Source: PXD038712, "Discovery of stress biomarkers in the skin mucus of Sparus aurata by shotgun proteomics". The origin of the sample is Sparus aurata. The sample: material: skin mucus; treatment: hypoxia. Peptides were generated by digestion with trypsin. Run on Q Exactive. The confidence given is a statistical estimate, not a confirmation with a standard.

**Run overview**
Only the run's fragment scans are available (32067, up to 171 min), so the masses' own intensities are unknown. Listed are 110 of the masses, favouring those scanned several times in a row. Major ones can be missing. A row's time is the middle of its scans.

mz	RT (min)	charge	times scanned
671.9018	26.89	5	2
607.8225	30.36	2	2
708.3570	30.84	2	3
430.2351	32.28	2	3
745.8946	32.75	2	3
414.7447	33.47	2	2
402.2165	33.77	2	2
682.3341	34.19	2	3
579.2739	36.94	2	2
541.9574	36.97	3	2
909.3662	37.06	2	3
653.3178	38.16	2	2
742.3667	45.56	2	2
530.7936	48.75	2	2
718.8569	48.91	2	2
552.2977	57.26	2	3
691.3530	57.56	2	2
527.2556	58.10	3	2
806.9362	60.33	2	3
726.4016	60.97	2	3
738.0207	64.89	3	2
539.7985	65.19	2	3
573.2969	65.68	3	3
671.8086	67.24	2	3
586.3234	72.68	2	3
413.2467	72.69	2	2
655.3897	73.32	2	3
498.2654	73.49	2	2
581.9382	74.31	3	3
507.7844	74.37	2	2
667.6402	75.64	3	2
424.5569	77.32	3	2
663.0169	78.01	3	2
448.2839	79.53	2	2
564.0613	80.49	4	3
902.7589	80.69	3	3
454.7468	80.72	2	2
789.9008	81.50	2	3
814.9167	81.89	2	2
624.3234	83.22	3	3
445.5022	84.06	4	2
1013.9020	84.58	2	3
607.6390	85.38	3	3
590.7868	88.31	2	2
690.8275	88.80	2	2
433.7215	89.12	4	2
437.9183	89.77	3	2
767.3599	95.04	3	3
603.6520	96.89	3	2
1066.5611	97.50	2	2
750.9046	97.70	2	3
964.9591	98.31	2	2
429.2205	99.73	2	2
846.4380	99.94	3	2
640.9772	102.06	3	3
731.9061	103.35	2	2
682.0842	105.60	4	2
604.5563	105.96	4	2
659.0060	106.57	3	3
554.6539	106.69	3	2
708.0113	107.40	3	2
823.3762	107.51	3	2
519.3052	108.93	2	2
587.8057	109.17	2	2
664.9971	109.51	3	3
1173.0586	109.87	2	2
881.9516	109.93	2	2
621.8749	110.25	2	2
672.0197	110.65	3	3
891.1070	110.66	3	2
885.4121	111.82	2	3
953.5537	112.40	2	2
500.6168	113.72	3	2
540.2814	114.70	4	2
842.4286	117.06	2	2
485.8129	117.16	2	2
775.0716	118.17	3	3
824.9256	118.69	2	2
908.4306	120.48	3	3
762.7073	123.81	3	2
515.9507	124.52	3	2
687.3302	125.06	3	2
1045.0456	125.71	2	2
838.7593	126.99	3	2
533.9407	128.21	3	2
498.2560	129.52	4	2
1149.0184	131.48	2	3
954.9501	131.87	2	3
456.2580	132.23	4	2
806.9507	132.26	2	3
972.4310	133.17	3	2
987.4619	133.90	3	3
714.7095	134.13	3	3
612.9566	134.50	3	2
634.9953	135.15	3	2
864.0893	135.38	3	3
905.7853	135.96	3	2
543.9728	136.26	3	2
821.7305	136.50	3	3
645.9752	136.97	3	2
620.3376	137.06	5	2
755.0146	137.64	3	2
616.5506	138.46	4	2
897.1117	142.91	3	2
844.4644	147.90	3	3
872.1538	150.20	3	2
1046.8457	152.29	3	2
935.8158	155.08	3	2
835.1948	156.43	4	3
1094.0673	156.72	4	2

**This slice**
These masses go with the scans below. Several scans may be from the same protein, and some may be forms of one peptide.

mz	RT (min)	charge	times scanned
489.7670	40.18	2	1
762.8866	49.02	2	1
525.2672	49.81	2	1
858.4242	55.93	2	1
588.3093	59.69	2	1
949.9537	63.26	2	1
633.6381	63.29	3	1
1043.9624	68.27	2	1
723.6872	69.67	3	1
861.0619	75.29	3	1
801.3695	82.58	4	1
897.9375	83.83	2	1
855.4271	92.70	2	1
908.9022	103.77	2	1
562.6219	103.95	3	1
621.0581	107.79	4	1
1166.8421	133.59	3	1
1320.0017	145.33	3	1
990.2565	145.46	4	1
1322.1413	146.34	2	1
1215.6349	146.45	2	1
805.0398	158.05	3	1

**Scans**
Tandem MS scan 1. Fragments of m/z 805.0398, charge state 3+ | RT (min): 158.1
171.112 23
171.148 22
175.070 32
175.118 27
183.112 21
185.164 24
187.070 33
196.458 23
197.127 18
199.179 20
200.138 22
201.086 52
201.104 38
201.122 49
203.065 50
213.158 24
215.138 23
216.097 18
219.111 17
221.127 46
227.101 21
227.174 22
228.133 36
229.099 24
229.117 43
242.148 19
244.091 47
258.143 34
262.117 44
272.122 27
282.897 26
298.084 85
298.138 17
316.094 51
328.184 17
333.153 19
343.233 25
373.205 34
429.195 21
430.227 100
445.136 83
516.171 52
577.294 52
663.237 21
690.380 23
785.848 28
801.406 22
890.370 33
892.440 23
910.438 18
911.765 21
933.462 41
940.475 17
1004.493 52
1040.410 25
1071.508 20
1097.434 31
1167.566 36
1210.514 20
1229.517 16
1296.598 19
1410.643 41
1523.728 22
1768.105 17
Rank 1: C(+39.99)TAEAFNLLNEYADQLFGPEK (confidence 0.70)
From: THUMP domain-containing protein 1 (THUMPD1, A0A671TQC2), if the peptide is right
Interpreted peaks: 373.205: y3; 430.227: y4; 577.294: y5; 690.380: y6; 933.462: y8; 1004.493: y9; 1167.566: y10; 1296.598: y11; 1410.643: y12; 1523.728: y13; 316.094: b3; 445.136: b4; 516.171: b5; 663.237: b6; 890.370: b8; 258.143: y2-H2O; 801.406: y7-NH3; 298.084: b3-H2O; 1229.517: b11-NH3; 187.070: internal AD; 199.179: internal LL-CO; 200.138: internal NL-CO; 201.086: internal AE; 216.097: internal NE-CO; 219.111: internal AF; 227.101: internal PE; 227.174: internal LL; 228.133: internal NL; 242.148: internal QL; 244.091: internal NE; 262.117: internal FN; 272.122: internal AEA; 333.153: internal AFN

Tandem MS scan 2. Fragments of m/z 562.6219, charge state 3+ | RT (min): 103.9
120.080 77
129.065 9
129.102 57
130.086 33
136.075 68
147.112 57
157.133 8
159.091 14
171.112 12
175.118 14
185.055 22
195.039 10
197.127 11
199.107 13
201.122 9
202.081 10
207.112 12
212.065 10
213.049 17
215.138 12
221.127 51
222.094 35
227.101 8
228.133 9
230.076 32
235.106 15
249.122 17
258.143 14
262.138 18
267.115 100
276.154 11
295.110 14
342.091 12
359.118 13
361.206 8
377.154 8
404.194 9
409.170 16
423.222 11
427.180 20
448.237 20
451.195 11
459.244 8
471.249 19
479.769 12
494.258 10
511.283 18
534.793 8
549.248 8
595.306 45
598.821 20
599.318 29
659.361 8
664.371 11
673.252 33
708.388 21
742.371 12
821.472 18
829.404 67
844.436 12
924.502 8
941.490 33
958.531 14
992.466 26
Rank 1: DNEIQQHLITAFEK (confidence 0.99)
From: SKI3 subunit of superkiller complex (SKIC3, A0A671Y6Z5)
Interpreted peaks: 147.112: y1; 276.154: y2; 423.222: y3; 494.258: y4; 595.306: y5; 708.388: y6; 821.472: y7; 958.531: y8; 479.769: y8^2; 664.371: y11^2; 230.076: b2; 359.118: b3; 129.102: y1-H2O; 130.086: y1-NH3; 258.143: y2-H2O; 534.793: y9-H2O^2; 598.821: y10-H2O^2; 599.318: y10-NH3^2; 212.065: b2-H2O; 213.049: b2-NH3; 342.091: b3-NH3; 202.081: a2; 120.080: immonium F

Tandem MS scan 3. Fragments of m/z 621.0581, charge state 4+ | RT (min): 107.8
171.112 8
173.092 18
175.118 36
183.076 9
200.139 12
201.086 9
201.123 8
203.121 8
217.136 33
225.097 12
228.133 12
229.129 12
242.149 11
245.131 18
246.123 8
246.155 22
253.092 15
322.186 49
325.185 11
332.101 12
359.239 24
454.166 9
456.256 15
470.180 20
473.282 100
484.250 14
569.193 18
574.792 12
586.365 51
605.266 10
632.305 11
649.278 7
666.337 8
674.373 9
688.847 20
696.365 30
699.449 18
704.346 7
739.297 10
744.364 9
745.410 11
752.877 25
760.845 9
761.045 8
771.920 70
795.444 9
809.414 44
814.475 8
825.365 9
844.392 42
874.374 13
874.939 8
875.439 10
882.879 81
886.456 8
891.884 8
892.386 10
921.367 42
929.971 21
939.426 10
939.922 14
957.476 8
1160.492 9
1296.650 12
Rank 1: not identified

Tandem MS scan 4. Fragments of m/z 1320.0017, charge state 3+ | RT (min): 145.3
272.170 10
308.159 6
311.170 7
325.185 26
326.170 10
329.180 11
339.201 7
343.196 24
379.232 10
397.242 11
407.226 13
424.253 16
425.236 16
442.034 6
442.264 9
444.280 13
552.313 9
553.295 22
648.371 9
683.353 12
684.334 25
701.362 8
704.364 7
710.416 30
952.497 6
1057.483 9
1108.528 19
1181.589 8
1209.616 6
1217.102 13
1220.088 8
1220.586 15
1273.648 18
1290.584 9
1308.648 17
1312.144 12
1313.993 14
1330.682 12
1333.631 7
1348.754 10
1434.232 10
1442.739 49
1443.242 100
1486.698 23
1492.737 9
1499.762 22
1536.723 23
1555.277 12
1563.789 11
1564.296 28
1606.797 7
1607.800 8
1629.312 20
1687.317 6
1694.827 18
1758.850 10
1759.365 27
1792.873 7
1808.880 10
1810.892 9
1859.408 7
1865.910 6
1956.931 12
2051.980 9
Rank 1: QLTVQMMQNPQILAALQERLDGLNGSPSGYMESLPK (confidence 0.90)
From: Nucleosome assembly protein 1-like 1 (NAP1L1, A0A671YLZ0)
Interpreted peaks: 444.280: y4; 704.364: y6; 1108.528: y10; 1536.723: y15; 1181.589: y22^2; 1217.102: y23^2; 1273.648: y24^2; 1442.739: y27^2; 1499.762: y28^2; 1563.789: y29^2; 1629.312: y30^2; 1694.827: y31^2; 1758.850: y32^2; 343.196: b3; 442.264: b4; 701.362: b6; 1434.232: y27-NH3^2; 1555.277: y29-NH3^2; 325.185: b3-H2O; 326.170: b3-NH3; 424.253: b4-H2O; 425.236: b4-NH3; 552.313: b5-H2O; 553.295: b5-NH3; 683.353: b6-H2O; 684.334: b6-NH3; 1057.483: b9-NH3; 1313.993: parent-H2O^3; 311.170: internal TVQ-H2O; 329.180: internal TVQ; 339.201: internal PQI; 1443.242: y27^2 13C; 1564.296: y29^2 13C; 1759.365: y32^2 13C

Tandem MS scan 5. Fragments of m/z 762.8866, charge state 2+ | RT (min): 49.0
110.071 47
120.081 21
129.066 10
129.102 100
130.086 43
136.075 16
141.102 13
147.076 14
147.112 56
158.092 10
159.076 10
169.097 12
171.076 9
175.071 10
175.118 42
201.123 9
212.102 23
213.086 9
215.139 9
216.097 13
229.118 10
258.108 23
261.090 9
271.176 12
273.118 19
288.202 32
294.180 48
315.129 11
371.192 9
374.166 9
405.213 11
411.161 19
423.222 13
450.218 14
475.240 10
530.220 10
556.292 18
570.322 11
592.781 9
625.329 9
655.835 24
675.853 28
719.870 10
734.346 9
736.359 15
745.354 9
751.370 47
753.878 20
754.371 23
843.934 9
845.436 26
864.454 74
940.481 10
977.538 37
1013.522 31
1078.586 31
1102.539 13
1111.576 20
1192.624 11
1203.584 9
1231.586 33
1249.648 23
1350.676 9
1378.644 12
Rank 1: SSTGNTILGRDEFK (confidence 0.99)
From: AIG1-type G domain-containing protein (A0A671V5Y4)
Interpreted peaks: 147.112: y1; 294.180: y2; 423.222: y3; 751.370: y6; 864.454: y7; 977.538: y8; 1078.586: y9; 1192.624: y10; 1249.648: y11; 625.329: y11^2; 675.853: y12^2; 175.071: b2; 1102.539: b11; 1231.586: b12; 1378.644: b13; 129.102: y1-H2O; 130.086: y1-NH3; 405.213: y3-H2O; 734.346: y6-NH3; 258.108: b3-H2O; 315.129: b4-H2O; 530.220: b6-H2O; 147.076: a2; 1203.584: a12; 753.878: parent-H2O^2; 754.371: parent-NH3^2; 159.076: internal TG; 215.139: internal TI; 216.097: internal NT; 273.118: internal TGN; 374.166: internal TGNT; 120.081: immonium F

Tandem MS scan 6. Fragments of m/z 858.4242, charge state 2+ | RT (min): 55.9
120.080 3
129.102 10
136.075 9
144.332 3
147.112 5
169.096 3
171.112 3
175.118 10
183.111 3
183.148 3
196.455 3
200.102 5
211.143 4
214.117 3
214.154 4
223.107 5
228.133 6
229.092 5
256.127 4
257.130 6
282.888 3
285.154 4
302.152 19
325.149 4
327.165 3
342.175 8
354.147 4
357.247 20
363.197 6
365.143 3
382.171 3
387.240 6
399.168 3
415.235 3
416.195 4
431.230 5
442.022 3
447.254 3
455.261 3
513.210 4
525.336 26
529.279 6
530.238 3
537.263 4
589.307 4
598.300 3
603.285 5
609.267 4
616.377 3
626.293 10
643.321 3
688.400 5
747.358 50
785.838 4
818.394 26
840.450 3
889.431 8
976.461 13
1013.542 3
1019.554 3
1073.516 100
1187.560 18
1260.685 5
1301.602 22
Rank 1: LGMINNPSAAPSAETSR (confidence 0.99)
From: UDP-glucose ceramide glucosyltransferase-like 1 (UGGT1, A0A671YMB6)
Interpreted peaks: 175.118: y1; 363.197: y3; 747.358: y7; 818.394: y8; 889.431: y9; 976.461: y10; 1073.516: y11; 537.263: y11^2; 1187.560: y12; 1301.602: y13; 171.112: b2; 302.152: b3; 415.235: b4; 529.279: b5; 643.321: b6; 626.293: b6-NH3; 387.240: a4; 169.096: internal AP; 228.133: internal IN; 229.092: internal NN; 256.127: internal PSA; 327.165: internal PSAA; 342.175: internal INN; 416.195: internal GMIN

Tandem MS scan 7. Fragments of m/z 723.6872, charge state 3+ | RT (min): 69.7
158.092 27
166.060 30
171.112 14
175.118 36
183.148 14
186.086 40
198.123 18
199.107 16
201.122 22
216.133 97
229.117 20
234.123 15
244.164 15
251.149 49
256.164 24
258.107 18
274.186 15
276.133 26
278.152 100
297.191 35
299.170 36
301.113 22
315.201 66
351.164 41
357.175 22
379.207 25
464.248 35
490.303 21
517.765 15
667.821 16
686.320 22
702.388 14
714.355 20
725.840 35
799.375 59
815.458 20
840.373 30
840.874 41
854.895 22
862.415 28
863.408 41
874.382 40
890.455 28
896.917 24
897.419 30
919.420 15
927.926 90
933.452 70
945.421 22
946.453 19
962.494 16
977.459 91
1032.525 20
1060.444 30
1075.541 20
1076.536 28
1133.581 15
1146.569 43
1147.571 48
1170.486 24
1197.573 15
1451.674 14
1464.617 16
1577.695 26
Rank 1: SKVEQFGTEEDRASDLVMK (confidence 0.99)
From: UDP-glucose ceramide glucosyltransferase-like 1 (UGGT1, A0A671YMB6)
Interpreted peaks: 278.152: y2; 490.303: y4; 517.765: y9^2; 725.840: y13^2; 799.375: y14^2; 863.408: y15^2; 927.926: y16^2; 977.459: y17^2; 216.133: b2; 315.201: b3; 840.373: b15^2; 896.917: b16^2; 946.453: b17^2; 854.895: y15-NH3^2; 919.420: y16-NH3^2; 198.123: b2-H2O; 199.107: b2-NH3; 297.191: b3-H2O; 201.122: internal VE-CO; 229.117: internal VE; 258.107: internal EQ; 276.133: internal QF; 357.175: internal VEQ; 840.874: b15^2 13C; 897.419: b16^2 13C

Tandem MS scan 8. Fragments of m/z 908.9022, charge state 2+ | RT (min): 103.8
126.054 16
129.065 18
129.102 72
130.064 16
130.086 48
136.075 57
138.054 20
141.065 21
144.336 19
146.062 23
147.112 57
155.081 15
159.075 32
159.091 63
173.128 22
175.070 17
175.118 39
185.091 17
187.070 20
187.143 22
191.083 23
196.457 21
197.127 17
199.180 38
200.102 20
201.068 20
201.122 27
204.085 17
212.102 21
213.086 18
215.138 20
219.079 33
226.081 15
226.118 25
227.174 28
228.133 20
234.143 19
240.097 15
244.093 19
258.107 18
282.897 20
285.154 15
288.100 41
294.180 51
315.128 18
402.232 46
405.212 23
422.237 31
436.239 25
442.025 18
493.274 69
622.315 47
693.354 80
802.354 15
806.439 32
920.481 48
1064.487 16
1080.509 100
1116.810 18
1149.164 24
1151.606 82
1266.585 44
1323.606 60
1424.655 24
Rank 1: MSSSTGWC(+57.02)NLAEAQFK (confidence 0.99)
From: SKI3 subunit of superkiller complex (SKIC3, A0A671Y6Z5)
Interpreted peaks: 147.112: y1; 294.180: y2; 422.237: y3; 493.274: y4; 622.315: y5; 693.354: y6; 806.439: y7; 920.481: y8; 1080.509: y9; 1266.585: y10; 1323.606: y11; 1424.655: y12; 219.079: b2; 129.102: y1-H2O; 130.086: y1-NH3; 405.212: y3-NH3; 201.068: b2-H2O; 288.100: b3-H2O; 191.083: a2; 141.065: internal TG-H2O; 159.075: internal TG; 175.070: internal SS; 200.102: internal AQ; 228.133: internal NL; 159.091: immonium W

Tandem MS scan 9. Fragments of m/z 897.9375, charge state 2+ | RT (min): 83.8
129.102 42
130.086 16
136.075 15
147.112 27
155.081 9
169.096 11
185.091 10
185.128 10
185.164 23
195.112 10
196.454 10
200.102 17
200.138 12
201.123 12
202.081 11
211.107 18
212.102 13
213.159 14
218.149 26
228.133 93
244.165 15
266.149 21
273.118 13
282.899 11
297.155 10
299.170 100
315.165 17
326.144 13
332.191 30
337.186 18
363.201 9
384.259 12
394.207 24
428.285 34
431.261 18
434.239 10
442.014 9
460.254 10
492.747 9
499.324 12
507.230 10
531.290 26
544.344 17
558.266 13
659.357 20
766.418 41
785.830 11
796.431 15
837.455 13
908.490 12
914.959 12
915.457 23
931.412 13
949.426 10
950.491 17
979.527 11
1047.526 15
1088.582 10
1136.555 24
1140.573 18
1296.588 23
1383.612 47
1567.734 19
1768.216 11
Rank 1: ANIISSC(+57.02)SPM(+15.99)TLLSER (confidence 0.60); else LEKKLNDMNNMMNAK as its M+1 isotope (confidence 0.10)
From: non-specific serine/threonine protein kinase (DAPK1, A0A671WWT6), if the peptide is right
Interpreted peaks, assuming the first: 1296.588: y11; 1383.612: y12; 299.170: b3

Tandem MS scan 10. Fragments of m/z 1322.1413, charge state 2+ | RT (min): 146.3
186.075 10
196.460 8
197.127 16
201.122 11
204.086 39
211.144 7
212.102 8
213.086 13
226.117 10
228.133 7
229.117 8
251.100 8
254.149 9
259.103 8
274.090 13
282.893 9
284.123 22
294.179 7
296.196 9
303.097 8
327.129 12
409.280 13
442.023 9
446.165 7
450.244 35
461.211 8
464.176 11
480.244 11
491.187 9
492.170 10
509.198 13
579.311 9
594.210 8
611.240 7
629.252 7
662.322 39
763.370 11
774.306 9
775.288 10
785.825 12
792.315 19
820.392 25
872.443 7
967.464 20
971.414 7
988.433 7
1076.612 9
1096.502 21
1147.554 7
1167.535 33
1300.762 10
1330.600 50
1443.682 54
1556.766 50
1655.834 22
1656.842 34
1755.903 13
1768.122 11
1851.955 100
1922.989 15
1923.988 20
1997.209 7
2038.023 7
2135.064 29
Rank 1: YSGSNPDAPVVILYAEFGTPDFQR (confidence 0.99)
From: UDP-glucose ceramide glucosyltransferase-like 1 (UGGT1, A0A671YMB6)
Interpreted peaks: 450.244: y3; 662.322: y5; 763.370: y6; 820.392: y7; 967.464: y8; 1096.502: y9; 1167.535: y10; 1330.600: y11; 1443.682: y12; 1556.766: y13; 1655.834: y14; 1851.955: y16; 1922.989: y17; 2038.023: y18; 2135.064: y19; 251.100: b2; 509.198: b5; 792.315: b8; 988.433: b10; 491.187: b5-H2O; 492.170: b5-NH3; 774.306: b8-H2O; 775.288: b8-NH3; 971.414: b10-NH3; 197.127: internal PV; 212.102: internal NP; 213.086: internal PD; 259.103: internal GSN; 284.123: internal PDA; 296.196: internal PVV; 327.129: internal NPD; 409.280: internal PVVI; 480.244: internal PDAPV; 579.311: internal PDAPVV; 1656.842: y14 13C; 1923.988: y17 13C

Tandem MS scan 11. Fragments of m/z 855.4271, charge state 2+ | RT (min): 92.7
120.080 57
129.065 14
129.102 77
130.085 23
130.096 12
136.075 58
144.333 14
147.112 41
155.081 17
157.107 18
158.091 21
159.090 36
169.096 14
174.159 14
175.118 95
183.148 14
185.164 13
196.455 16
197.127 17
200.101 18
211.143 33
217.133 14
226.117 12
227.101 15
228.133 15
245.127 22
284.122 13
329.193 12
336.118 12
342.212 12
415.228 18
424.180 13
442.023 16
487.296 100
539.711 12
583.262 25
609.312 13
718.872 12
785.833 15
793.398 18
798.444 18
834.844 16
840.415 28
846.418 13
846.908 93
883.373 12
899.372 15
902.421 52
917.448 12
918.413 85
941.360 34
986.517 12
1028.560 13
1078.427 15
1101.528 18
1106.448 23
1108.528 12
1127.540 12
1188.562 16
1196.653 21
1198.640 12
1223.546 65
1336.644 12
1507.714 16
Rank 1: RFAFSPSPSMDQALR (confidence 0.90)
From: Ubiquitin conjugating enzyme E2 N (ube2nb, A0A671UJB4)
Interpreted peaks: 175.118: y1; 487.296: y4; 917.448: y8; 1101.528: y10; 1188.562: y11; 609.312: b5; 793.398: b7; 1108.528: b10; 1223.546: b11; 157.107: y1-H2O; 158.091: y1-NH3; 342.212: y3-NH3; 846.418: parent-H2O^2; 846.908: parent-NH3^2; 120.080: immonium F

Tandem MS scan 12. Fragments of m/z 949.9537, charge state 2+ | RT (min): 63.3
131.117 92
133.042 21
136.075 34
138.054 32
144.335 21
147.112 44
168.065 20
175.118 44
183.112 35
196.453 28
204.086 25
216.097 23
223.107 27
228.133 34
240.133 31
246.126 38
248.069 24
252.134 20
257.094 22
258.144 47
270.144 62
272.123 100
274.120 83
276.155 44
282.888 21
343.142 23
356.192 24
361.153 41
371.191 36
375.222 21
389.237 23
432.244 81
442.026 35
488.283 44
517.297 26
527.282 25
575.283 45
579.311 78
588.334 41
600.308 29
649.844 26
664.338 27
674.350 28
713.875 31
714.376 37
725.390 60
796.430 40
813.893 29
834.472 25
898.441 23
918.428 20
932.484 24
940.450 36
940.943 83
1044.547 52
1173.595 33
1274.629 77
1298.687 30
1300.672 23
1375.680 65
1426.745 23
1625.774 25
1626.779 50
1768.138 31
Rank 1: LC(+57.02)SYTTETFAHAQIEK (confidence 0.99)
From: AIG1-type G domain-containing protein (A0A671V5Y4)
Interpreted peaks: 147.112: y1; 276.155: y2; 389.237: y3; 517.297: y4; 588.334: y5; 725.390: y6; 796.430: y7; 1044.547: y9; 1173.595: y10; 1274.629: y11; 1375.680: y12; 1625.774: y14; 274.120: b2; 361.153: b3; 258.144: y2-H2O; 343.142: b3-H2O; 246.126: a2; 940.943: parent-H2O^2; 371.191: internal QIE; 133.042: immonium C(cam); 136.075: immonium Y

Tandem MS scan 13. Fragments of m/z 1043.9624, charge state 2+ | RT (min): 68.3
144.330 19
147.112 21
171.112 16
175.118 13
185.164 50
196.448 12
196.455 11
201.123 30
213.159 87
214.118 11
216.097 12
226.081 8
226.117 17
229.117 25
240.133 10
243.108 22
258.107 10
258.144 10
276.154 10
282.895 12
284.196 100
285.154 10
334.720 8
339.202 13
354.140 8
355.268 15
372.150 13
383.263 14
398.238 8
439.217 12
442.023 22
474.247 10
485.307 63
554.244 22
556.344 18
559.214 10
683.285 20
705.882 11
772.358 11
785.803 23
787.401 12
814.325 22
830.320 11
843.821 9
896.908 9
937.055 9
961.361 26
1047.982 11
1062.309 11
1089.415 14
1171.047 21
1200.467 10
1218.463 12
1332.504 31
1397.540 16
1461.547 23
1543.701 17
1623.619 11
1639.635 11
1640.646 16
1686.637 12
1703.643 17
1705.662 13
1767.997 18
Rank 1: unknown

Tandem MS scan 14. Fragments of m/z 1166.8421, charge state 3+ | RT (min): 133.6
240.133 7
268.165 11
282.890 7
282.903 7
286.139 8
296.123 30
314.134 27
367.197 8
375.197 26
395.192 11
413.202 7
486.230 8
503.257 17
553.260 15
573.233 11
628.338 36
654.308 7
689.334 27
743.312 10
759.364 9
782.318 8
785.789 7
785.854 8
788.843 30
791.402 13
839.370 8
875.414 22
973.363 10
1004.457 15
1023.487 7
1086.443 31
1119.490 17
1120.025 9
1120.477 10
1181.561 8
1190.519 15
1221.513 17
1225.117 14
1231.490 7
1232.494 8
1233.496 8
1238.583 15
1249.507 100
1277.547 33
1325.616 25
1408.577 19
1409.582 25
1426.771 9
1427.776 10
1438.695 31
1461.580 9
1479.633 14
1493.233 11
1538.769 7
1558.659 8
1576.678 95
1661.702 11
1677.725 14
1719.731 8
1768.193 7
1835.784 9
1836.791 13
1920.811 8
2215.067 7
Rank 1: no reliable match

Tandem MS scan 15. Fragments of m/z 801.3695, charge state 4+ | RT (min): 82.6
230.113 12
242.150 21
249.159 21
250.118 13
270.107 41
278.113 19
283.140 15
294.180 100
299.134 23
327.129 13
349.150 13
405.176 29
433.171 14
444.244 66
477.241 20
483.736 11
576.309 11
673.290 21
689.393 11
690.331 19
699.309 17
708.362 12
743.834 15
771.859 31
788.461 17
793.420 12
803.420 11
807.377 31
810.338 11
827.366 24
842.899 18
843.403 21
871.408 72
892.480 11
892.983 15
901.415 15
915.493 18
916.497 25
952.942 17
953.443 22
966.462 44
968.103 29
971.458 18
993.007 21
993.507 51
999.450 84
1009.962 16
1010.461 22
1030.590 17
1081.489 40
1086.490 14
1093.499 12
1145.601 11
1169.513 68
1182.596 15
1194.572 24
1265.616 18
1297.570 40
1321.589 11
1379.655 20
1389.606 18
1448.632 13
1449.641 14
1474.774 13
Rank 1: ATQSYRYEPSNYGAAYNAIDGNRETDFK as its M+1 isotope (confidence 0.99)
From: F-lectin (A0A190KRF1)
Interpreted peaks: 294.180: y2; 966.462: y8; 483.736: y8^2; 1081.489: y9; 1194.572: y10; 1265.616: y11; 1379.655: y12; 690.331: y12^2; 771.859: y13^2; 807.377: y14^2; 842.899: y15^2; 871.408: y16^2; 952.942: y17^2; 1009.962: y18^2; 1010.461: y26^3; 999.450: b8; 1297.570: b11; 1093.499: y20-NH3^2; 283.140: b3-H2O; 971.458: a8; 230.113: internal TQ; 250.118: internal NY-CO; 278.113: internal NY; 299.134: internal PSN; 349.150: internal AYN; 843.403: y15^2 13C; 953.443: y17^2 13C

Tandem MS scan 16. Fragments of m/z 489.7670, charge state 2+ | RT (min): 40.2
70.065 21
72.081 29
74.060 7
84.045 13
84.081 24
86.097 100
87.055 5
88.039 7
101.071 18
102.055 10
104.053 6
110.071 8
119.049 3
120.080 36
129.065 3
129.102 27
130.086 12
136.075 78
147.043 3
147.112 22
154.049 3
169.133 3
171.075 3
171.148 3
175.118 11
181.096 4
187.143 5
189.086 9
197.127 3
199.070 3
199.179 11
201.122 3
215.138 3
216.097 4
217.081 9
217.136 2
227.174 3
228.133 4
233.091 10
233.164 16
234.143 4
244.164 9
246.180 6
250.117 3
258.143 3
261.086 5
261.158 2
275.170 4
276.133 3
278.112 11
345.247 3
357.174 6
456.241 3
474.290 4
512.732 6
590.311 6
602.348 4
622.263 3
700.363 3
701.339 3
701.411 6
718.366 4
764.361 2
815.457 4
Rank 1: YNVQEVVK (confidence 0.99)
From: THUMP domain-containing protein 1 (THUMPD1, A0A671TQC2)
Interpreted peaks: 147.112: y1; 246.180: y2; 345.247: y3; 474.290: y4; 602.348: y5; 701.411: y6; 815.457: y7; 278.112: b2; 129.102: y1-H2O; 130.086: y1-NH3; 261.086: b2-NH3; 250.117: a2; 357.174: internal VQE; 456.241: internal VQEV; 72.081: immonium V; 84.045: immonium E-H2O; 84.081: immonium K-NH3; 87.055: immonium N; 101.071: immonium Q; 102.055: immonium E; 136.075: immonium Y

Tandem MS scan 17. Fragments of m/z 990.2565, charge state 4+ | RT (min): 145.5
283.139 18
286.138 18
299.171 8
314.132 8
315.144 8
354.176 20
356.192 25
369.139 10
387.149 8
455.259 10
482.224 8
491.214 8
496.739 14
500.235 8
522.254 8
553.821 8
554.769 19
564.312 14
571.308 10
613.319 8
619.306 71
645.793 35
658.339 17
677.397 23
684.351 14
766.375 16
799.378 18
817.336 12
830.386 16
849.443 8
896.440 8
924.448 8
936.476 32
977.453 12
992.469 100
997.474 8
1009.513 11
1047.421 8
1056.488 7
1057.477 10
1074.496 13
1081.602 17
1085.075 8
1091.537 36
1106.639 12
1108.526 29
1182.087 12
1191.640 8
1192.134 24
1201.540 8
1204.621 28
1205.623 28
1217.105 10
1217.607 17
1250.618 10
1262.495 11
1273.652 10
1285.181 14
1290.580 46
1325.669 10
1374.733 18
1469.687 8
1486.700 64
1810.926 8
Same neutral mass as scan 4, in a different charge state and at about the same time. The peaks in common include that scan's y10, y23^2 and y24^2.
Rank 1: QLTVQMMQNPQILAALQERLDGLNGSPSGYMESLPK (confidence 0.60)
From: Nucleosome assembly protein 1-like 1 (NAP1L1, A0A671YLZ0), if the peptide is right
Interpreted peaks: 924.448: y8; 1108.526: y10; 554.769: y10^2; 1217.105: y23^2; 1273.652: y24^2; 849.443: y24^3; 1074.496: b9; 684.351: b6-NH3; 1056.488: b9-H2O; 1057.477: b9-NH3; 1217.607: y23^2 13C

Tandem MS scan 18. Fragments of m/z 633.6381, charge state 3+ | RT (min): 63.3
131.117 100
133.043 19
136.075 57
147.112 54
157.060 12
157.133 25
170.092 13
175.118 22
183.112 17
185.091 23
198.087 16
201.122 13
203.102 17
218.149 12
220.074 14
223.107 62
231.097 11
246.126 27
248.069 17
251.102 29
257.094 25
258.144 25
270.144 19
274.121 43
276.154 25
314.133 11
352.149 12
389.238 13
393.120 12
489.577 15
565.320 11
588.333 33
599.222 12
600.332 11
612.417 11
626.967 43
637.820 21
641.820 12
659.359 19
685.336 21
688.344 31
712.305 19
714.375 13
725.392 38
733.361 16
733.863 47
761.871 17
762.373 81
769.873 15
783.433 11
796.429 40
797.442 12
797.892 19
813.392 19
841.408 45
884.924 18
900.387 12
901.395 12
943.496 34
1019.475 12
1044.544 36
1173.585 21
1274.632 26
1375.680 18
Same neutral mass as scan 12, in a different charge state and at about the same time. Recurring here: scan 12's y3, y5, y6, y7, y9, y10, y11 and y12.
Rank 1: LC(+57.02)SYTTETFAHAQIEK (confidence 0.99)
From: AIG1-type G domain-containing protein (A0A671V5Y4)
Interpreted peaks: 147.112: y1; 276.154: y2; 389.238: y3; 588.333: y5; 725.392: y6; 796.429: y7; 943.496: y8; 1044.544: y9; 1173.585: y10; 1274.632: y11; 637.820: y11^2; 1375.680: y12; 688.344: y12^2; 769.873: y13^2; 813.392: y14^2; 274.121: b2; 258.144: y2-H2O; 246.126: a2; 352.149: internal SYT; 133.043: immonium C(cam); 136.075: immonium Y

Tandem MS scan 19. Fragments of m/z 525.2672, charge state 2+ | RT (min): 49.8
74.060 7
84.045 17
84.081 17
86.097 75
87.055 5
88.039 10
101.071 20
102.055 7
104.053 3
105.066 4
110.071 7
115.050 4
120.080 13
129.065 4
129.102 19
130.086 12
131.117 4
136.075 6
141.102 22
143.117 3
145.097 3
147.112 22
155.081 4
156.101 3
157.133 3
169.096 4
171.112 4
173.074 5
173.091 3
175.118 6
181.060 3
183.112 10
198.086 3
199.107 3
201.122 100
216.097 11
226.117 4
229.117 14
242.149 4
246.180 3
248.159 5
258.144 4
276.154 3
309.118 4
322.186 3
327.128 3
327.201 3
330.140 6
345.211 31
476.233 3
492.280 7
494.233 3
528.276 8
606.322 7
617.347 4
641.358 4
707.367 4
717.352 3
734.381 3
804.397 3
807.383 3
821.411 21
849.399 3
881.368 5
Rank 1: DLSQNFPTK (confidence 0.99)
From: UDP-glucose ceramide glucosyltransferase-like 1 (UGGT1, A0A671YMB6)
Interpreted peaks: 147.112: y1; 248.159: y2; 345.211: y3; 492.280: y4; 606.322: y5; 734.381: y6; 821.411: y7; 229.117: b2; 129.102: y1-H2O; 130.086: y1-NH3; 327.201: y3-H2O; 717.352: y6-NH3; 88.039: a1; 201.122: a2; 171.112: internal PT-CO; 198.086: internal SQ-H2O; 199.107: internal PT; 216.097: internal SQ; 330.140: internal SQN; 74.060: immonium T; 84.045: immonium Q-NH3; 84.081: immonium K-NH3; 86.097: immonium L/I; 87.055: immonium N; 101.071: immonium Q; 120.080: immonium F

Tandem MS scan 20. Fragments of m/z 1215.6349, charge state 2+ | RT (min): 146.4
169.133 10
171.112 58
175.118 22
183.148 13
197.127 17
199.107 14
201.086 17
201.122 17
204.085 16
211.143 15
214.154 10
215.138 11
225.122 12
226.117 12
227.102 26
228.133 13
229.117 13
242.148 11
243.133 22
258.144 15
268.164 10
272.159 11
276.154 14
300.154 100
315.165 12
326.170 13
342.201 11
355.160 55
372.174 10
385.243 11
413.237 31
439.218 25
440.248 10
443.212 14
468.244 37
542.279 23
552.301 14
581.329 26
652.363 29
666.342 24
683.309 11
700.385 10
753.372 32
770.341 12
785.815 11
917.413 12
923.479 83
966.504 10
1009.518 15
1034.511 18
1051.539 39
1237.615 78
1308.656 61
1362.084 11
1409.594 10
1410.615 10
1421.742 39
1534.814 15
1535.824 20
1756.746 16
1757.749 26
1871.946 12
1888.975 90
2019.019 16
Rank 1: AVELEPEQLLAWQGLSNLYEK (confidence 0.99)
From: SKI3 subunit of superkiller complex (SKIC3, A0A671Y6Z5)
Interpreted peaks: 276.154: y2; 439.218: y3; 552.301: y4; 666.342: y5; 753.372: y6; 923.479: y8; 1051.539: y9; 1237.615: y10; 1308.656: y11; 1421.742: y12; 1534.814: y13; 1888.975: y16; 171.112: b2; 300.154: b3; 413.237: b4; 542.279: b5; 1009.518: b9; 258.144: y2-H2O; 1034.511: y9-NH3; 1871.946: y16-NH3; 272.159: a3; 385.243: a4; 199.107: internal EP-CO; 201.122: internal LS; 214.154: internal QL-CO; 215.138: internal EL-CO; 225.122: internal EL-H2O; 227.102: internal EP; 228.133: internal NL; 229.117: internal VE; 242.148: internal QL; 243.133: internal EL; 315.165: internal LSN; 342.201: internal VEL; 355.160: internal PEQ; 372.174: internal ELE; 468.244: internal PEQL; 581.329: internal PEQLL; 652.363: internal PEQLLA; 1535.824: y13 13C

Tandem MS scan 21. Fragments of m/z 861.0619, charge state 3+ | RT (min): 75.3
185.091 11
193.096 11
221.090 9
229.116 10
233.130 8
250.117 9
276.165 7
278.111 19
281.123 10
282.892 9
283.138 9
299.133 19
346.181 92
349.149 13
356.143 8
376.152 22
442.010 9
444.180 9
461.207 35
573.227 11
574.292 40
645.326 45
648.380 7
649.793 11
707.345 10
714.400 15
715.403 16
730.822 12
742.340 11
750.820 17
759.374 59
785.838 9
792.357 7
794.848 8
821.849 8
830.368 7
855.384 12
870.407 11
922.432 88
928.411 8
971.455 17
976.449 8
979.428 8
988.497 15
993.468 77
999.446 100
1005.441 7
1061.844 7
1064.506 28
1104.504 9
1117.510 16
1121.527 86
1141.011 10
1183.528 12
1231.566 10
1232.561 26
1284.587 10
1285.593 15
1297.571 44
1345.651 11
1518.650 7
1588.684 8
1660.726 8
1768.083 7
Rank 1: ATQSYRYEPSNYGAAYNAIDGNR (confidence 0.99)
From: F-lectin (A0A190KRF1)
Interpreted peaks: 346.181: y3; 461.207: y4; 574.292: y5; 645.326: y6; 759.374: y7; 922.432: y8; 993.468: y9; 1064.506: y10; 1121.527: y11; 1284.587: y12; 1141.011: y20^2; 707.345: b6; 870.407: b7; 999.446: b8; 1183.528: b10; 1297.571: b11; 730.822: b12^2; 1588.684: b14; 794.848: b14^2; 830.368: b15^2; 444.180: y4-NH3; 742.340: y7-NH3; 976.449: y9-NH3; 1104.504: y11-NH3; 283.138: b3-H2O; 750.820: b13-NH3^2; 785.838: b14-H2O^2; 821.849: b15-NH3^2; 971.455: a8; 855.384: parent-NH3^3; 185.091: internal PS; 193.096: internal YG-CO; 221.090: internal YG; 229.116: internal ID; 250.117: internal NY-CO; 278.111: internal NY; 281.123: internal PSN-H2O; 299.133: internal PSN; 349.149: internal AYN; 1285.593: y12 13C

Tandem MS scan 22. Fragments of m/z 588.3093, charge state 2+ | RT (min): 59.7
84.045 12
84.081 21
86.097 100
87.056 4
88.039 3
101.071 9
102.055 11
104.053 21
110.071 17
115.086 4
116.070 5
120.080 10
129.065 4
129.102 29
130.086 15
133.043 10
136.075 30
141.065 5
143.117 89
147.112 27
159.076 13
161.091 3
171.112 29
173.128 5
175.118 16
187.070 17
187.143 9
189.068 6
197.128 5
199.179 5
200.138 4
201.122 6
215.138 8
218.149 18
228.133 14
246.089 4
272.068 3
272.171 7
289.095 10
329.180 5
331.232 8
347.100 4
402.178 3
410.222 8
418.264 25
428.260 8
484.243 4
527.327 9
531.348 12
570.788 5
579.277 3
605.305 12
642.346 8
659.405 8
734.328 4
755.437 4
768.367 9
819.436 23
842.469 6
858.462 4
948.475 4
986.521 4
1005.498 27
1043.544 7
Rank 1: GLGEC(+57.02)QLSLAK (confidence 0.99)
From: SKI3 subunit of superkiller complex (SKIC3, A0A671Y6Z5)
Interpreted peaks: 147.112: y1; 218.149: y2; 331.232: y3; 418.264: y4; 531.348: y5; 659.405: y6; 819.436: y7; 410.222: y7^2; 948.475: y8; 1005.498: y9; 171.112: b2; 228.133: b3; 129.102: y1-H2O; 130.086: y1-NH3; 201.122: y2-NH3; 143.117: a2; 200.138: a3; 159.076: internal GE-CO; 187.070: internal GE; 289.095: internal C(+57.02)Q; 329.180: internal QLS; 347.100: internal GEC(+57.02); 402.178: internal C(+57.02)QL; 84.045: immonium E-H2O; 84.081: immonium K-NH3; 86.097: immonium L/I; 101.071: immonium Q; 102.055: immonium E; 133.043: immonium C(cam)

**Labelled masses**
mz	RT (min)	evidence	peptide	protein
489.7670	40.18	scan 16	YNVQEVVK	THUMPD1
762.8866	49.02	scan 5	SSTGNTILGRDEFK	AIG1-type G domain-containing protein (A0A671V5Y4)
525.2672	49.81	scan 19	DLSQNFPTK	UGGT1
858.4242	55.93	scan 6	LGMINNPSAAPSAETSR	UGGT1
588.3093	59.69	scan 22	GLGEC(+57.02)QLSLAK	SKIC3
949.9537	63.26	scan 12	LC(+57.02)SYTTETFAHAQIEK	AIG1-type G domain-containing protein (A0A671V5Y4)
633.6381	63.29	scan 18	LC(+57.02)SYTTETFAHAQIEK	AIG1-type G domain-containing protein (A0A671V5Y4)
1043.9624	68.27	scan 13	unlabelled	-
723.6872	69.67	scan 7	SKVEQFGTEEDRASDLVMK	UGGT1
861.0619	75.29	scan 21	ATQSYRYEPSNYGAAYNAIDGNR	F-lectin (A0A190KRF1)
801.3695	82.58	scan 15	ATQSYRYEPSNYGAAYNAIDGNRETDFK as its M+1 isotope	F-lectin (A0A190KRF1)
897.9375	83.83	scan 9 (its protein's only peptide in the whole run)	ANIISSC(+57.02)SPM(+15.99)TLLSER (uncertain)	DAPK1, if the peptide is right (rests on one peptide)
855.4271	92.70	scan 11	RFAFSPSPSMDQALR	ube2nb
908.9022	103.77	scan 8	MSSSTGWC(+57.02)NLAEAQFK	SKIC3
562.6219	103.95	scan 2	DNEIQQHLITAFEK	SKIC3
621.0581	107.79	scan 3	unlabelled	-
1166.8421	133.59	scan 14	unlabelled	-
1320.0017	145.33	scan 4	QLTVQMMQNPQILAALQERLDGLNGSPSGYMESLPK	NAP1L1
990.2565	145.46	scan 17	QLTVQMMQNPQILAALQERLDGLNGSPSGYMESLPK (uncertain)	NAP1L1, if the peptide is right
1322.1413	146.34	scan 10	YSGSNPDAPVVILYAEFGTPDFQR	UGGT1
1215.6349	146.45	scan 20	AVELEPEQLLAWQGLSNLYEK	SKIC3
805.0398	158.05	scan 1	C(+39.99)TAEAFNLLNEYADQLFGPEK (uncertain)	THUMPD1, if the peptide is right

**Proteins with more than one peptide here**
- Scans 2, 8, 20 and 22: 4 peptides of SKI3 subunit of superkiller complex (SKIC3, A0A671Y6Z5). These scans cover residues 66-86, 177-190, 304-319 and 666-676 of its 1570 residues.
- Scans 5, 12 and 18: 2 peptides of AIG1-type G domain-containing protein (A0A671V5Y4). These scans cover residues 380-395 and 444-457 of its 1006 residues.
- Scans 6, 7, 10 and 19: 4 peptides of UDP-glucose ceramide glucosyltransferase-like 1 (UGGT1, A0A671YMB6). These scans cover residues 177-200, 339-347, 784-800 and 922-940 of its 1539 residues.
- Scans 15 and 21: 2 peptides of F-lectin (A0A190KRF1). These scans cover residues 30-57 of its 312 residues.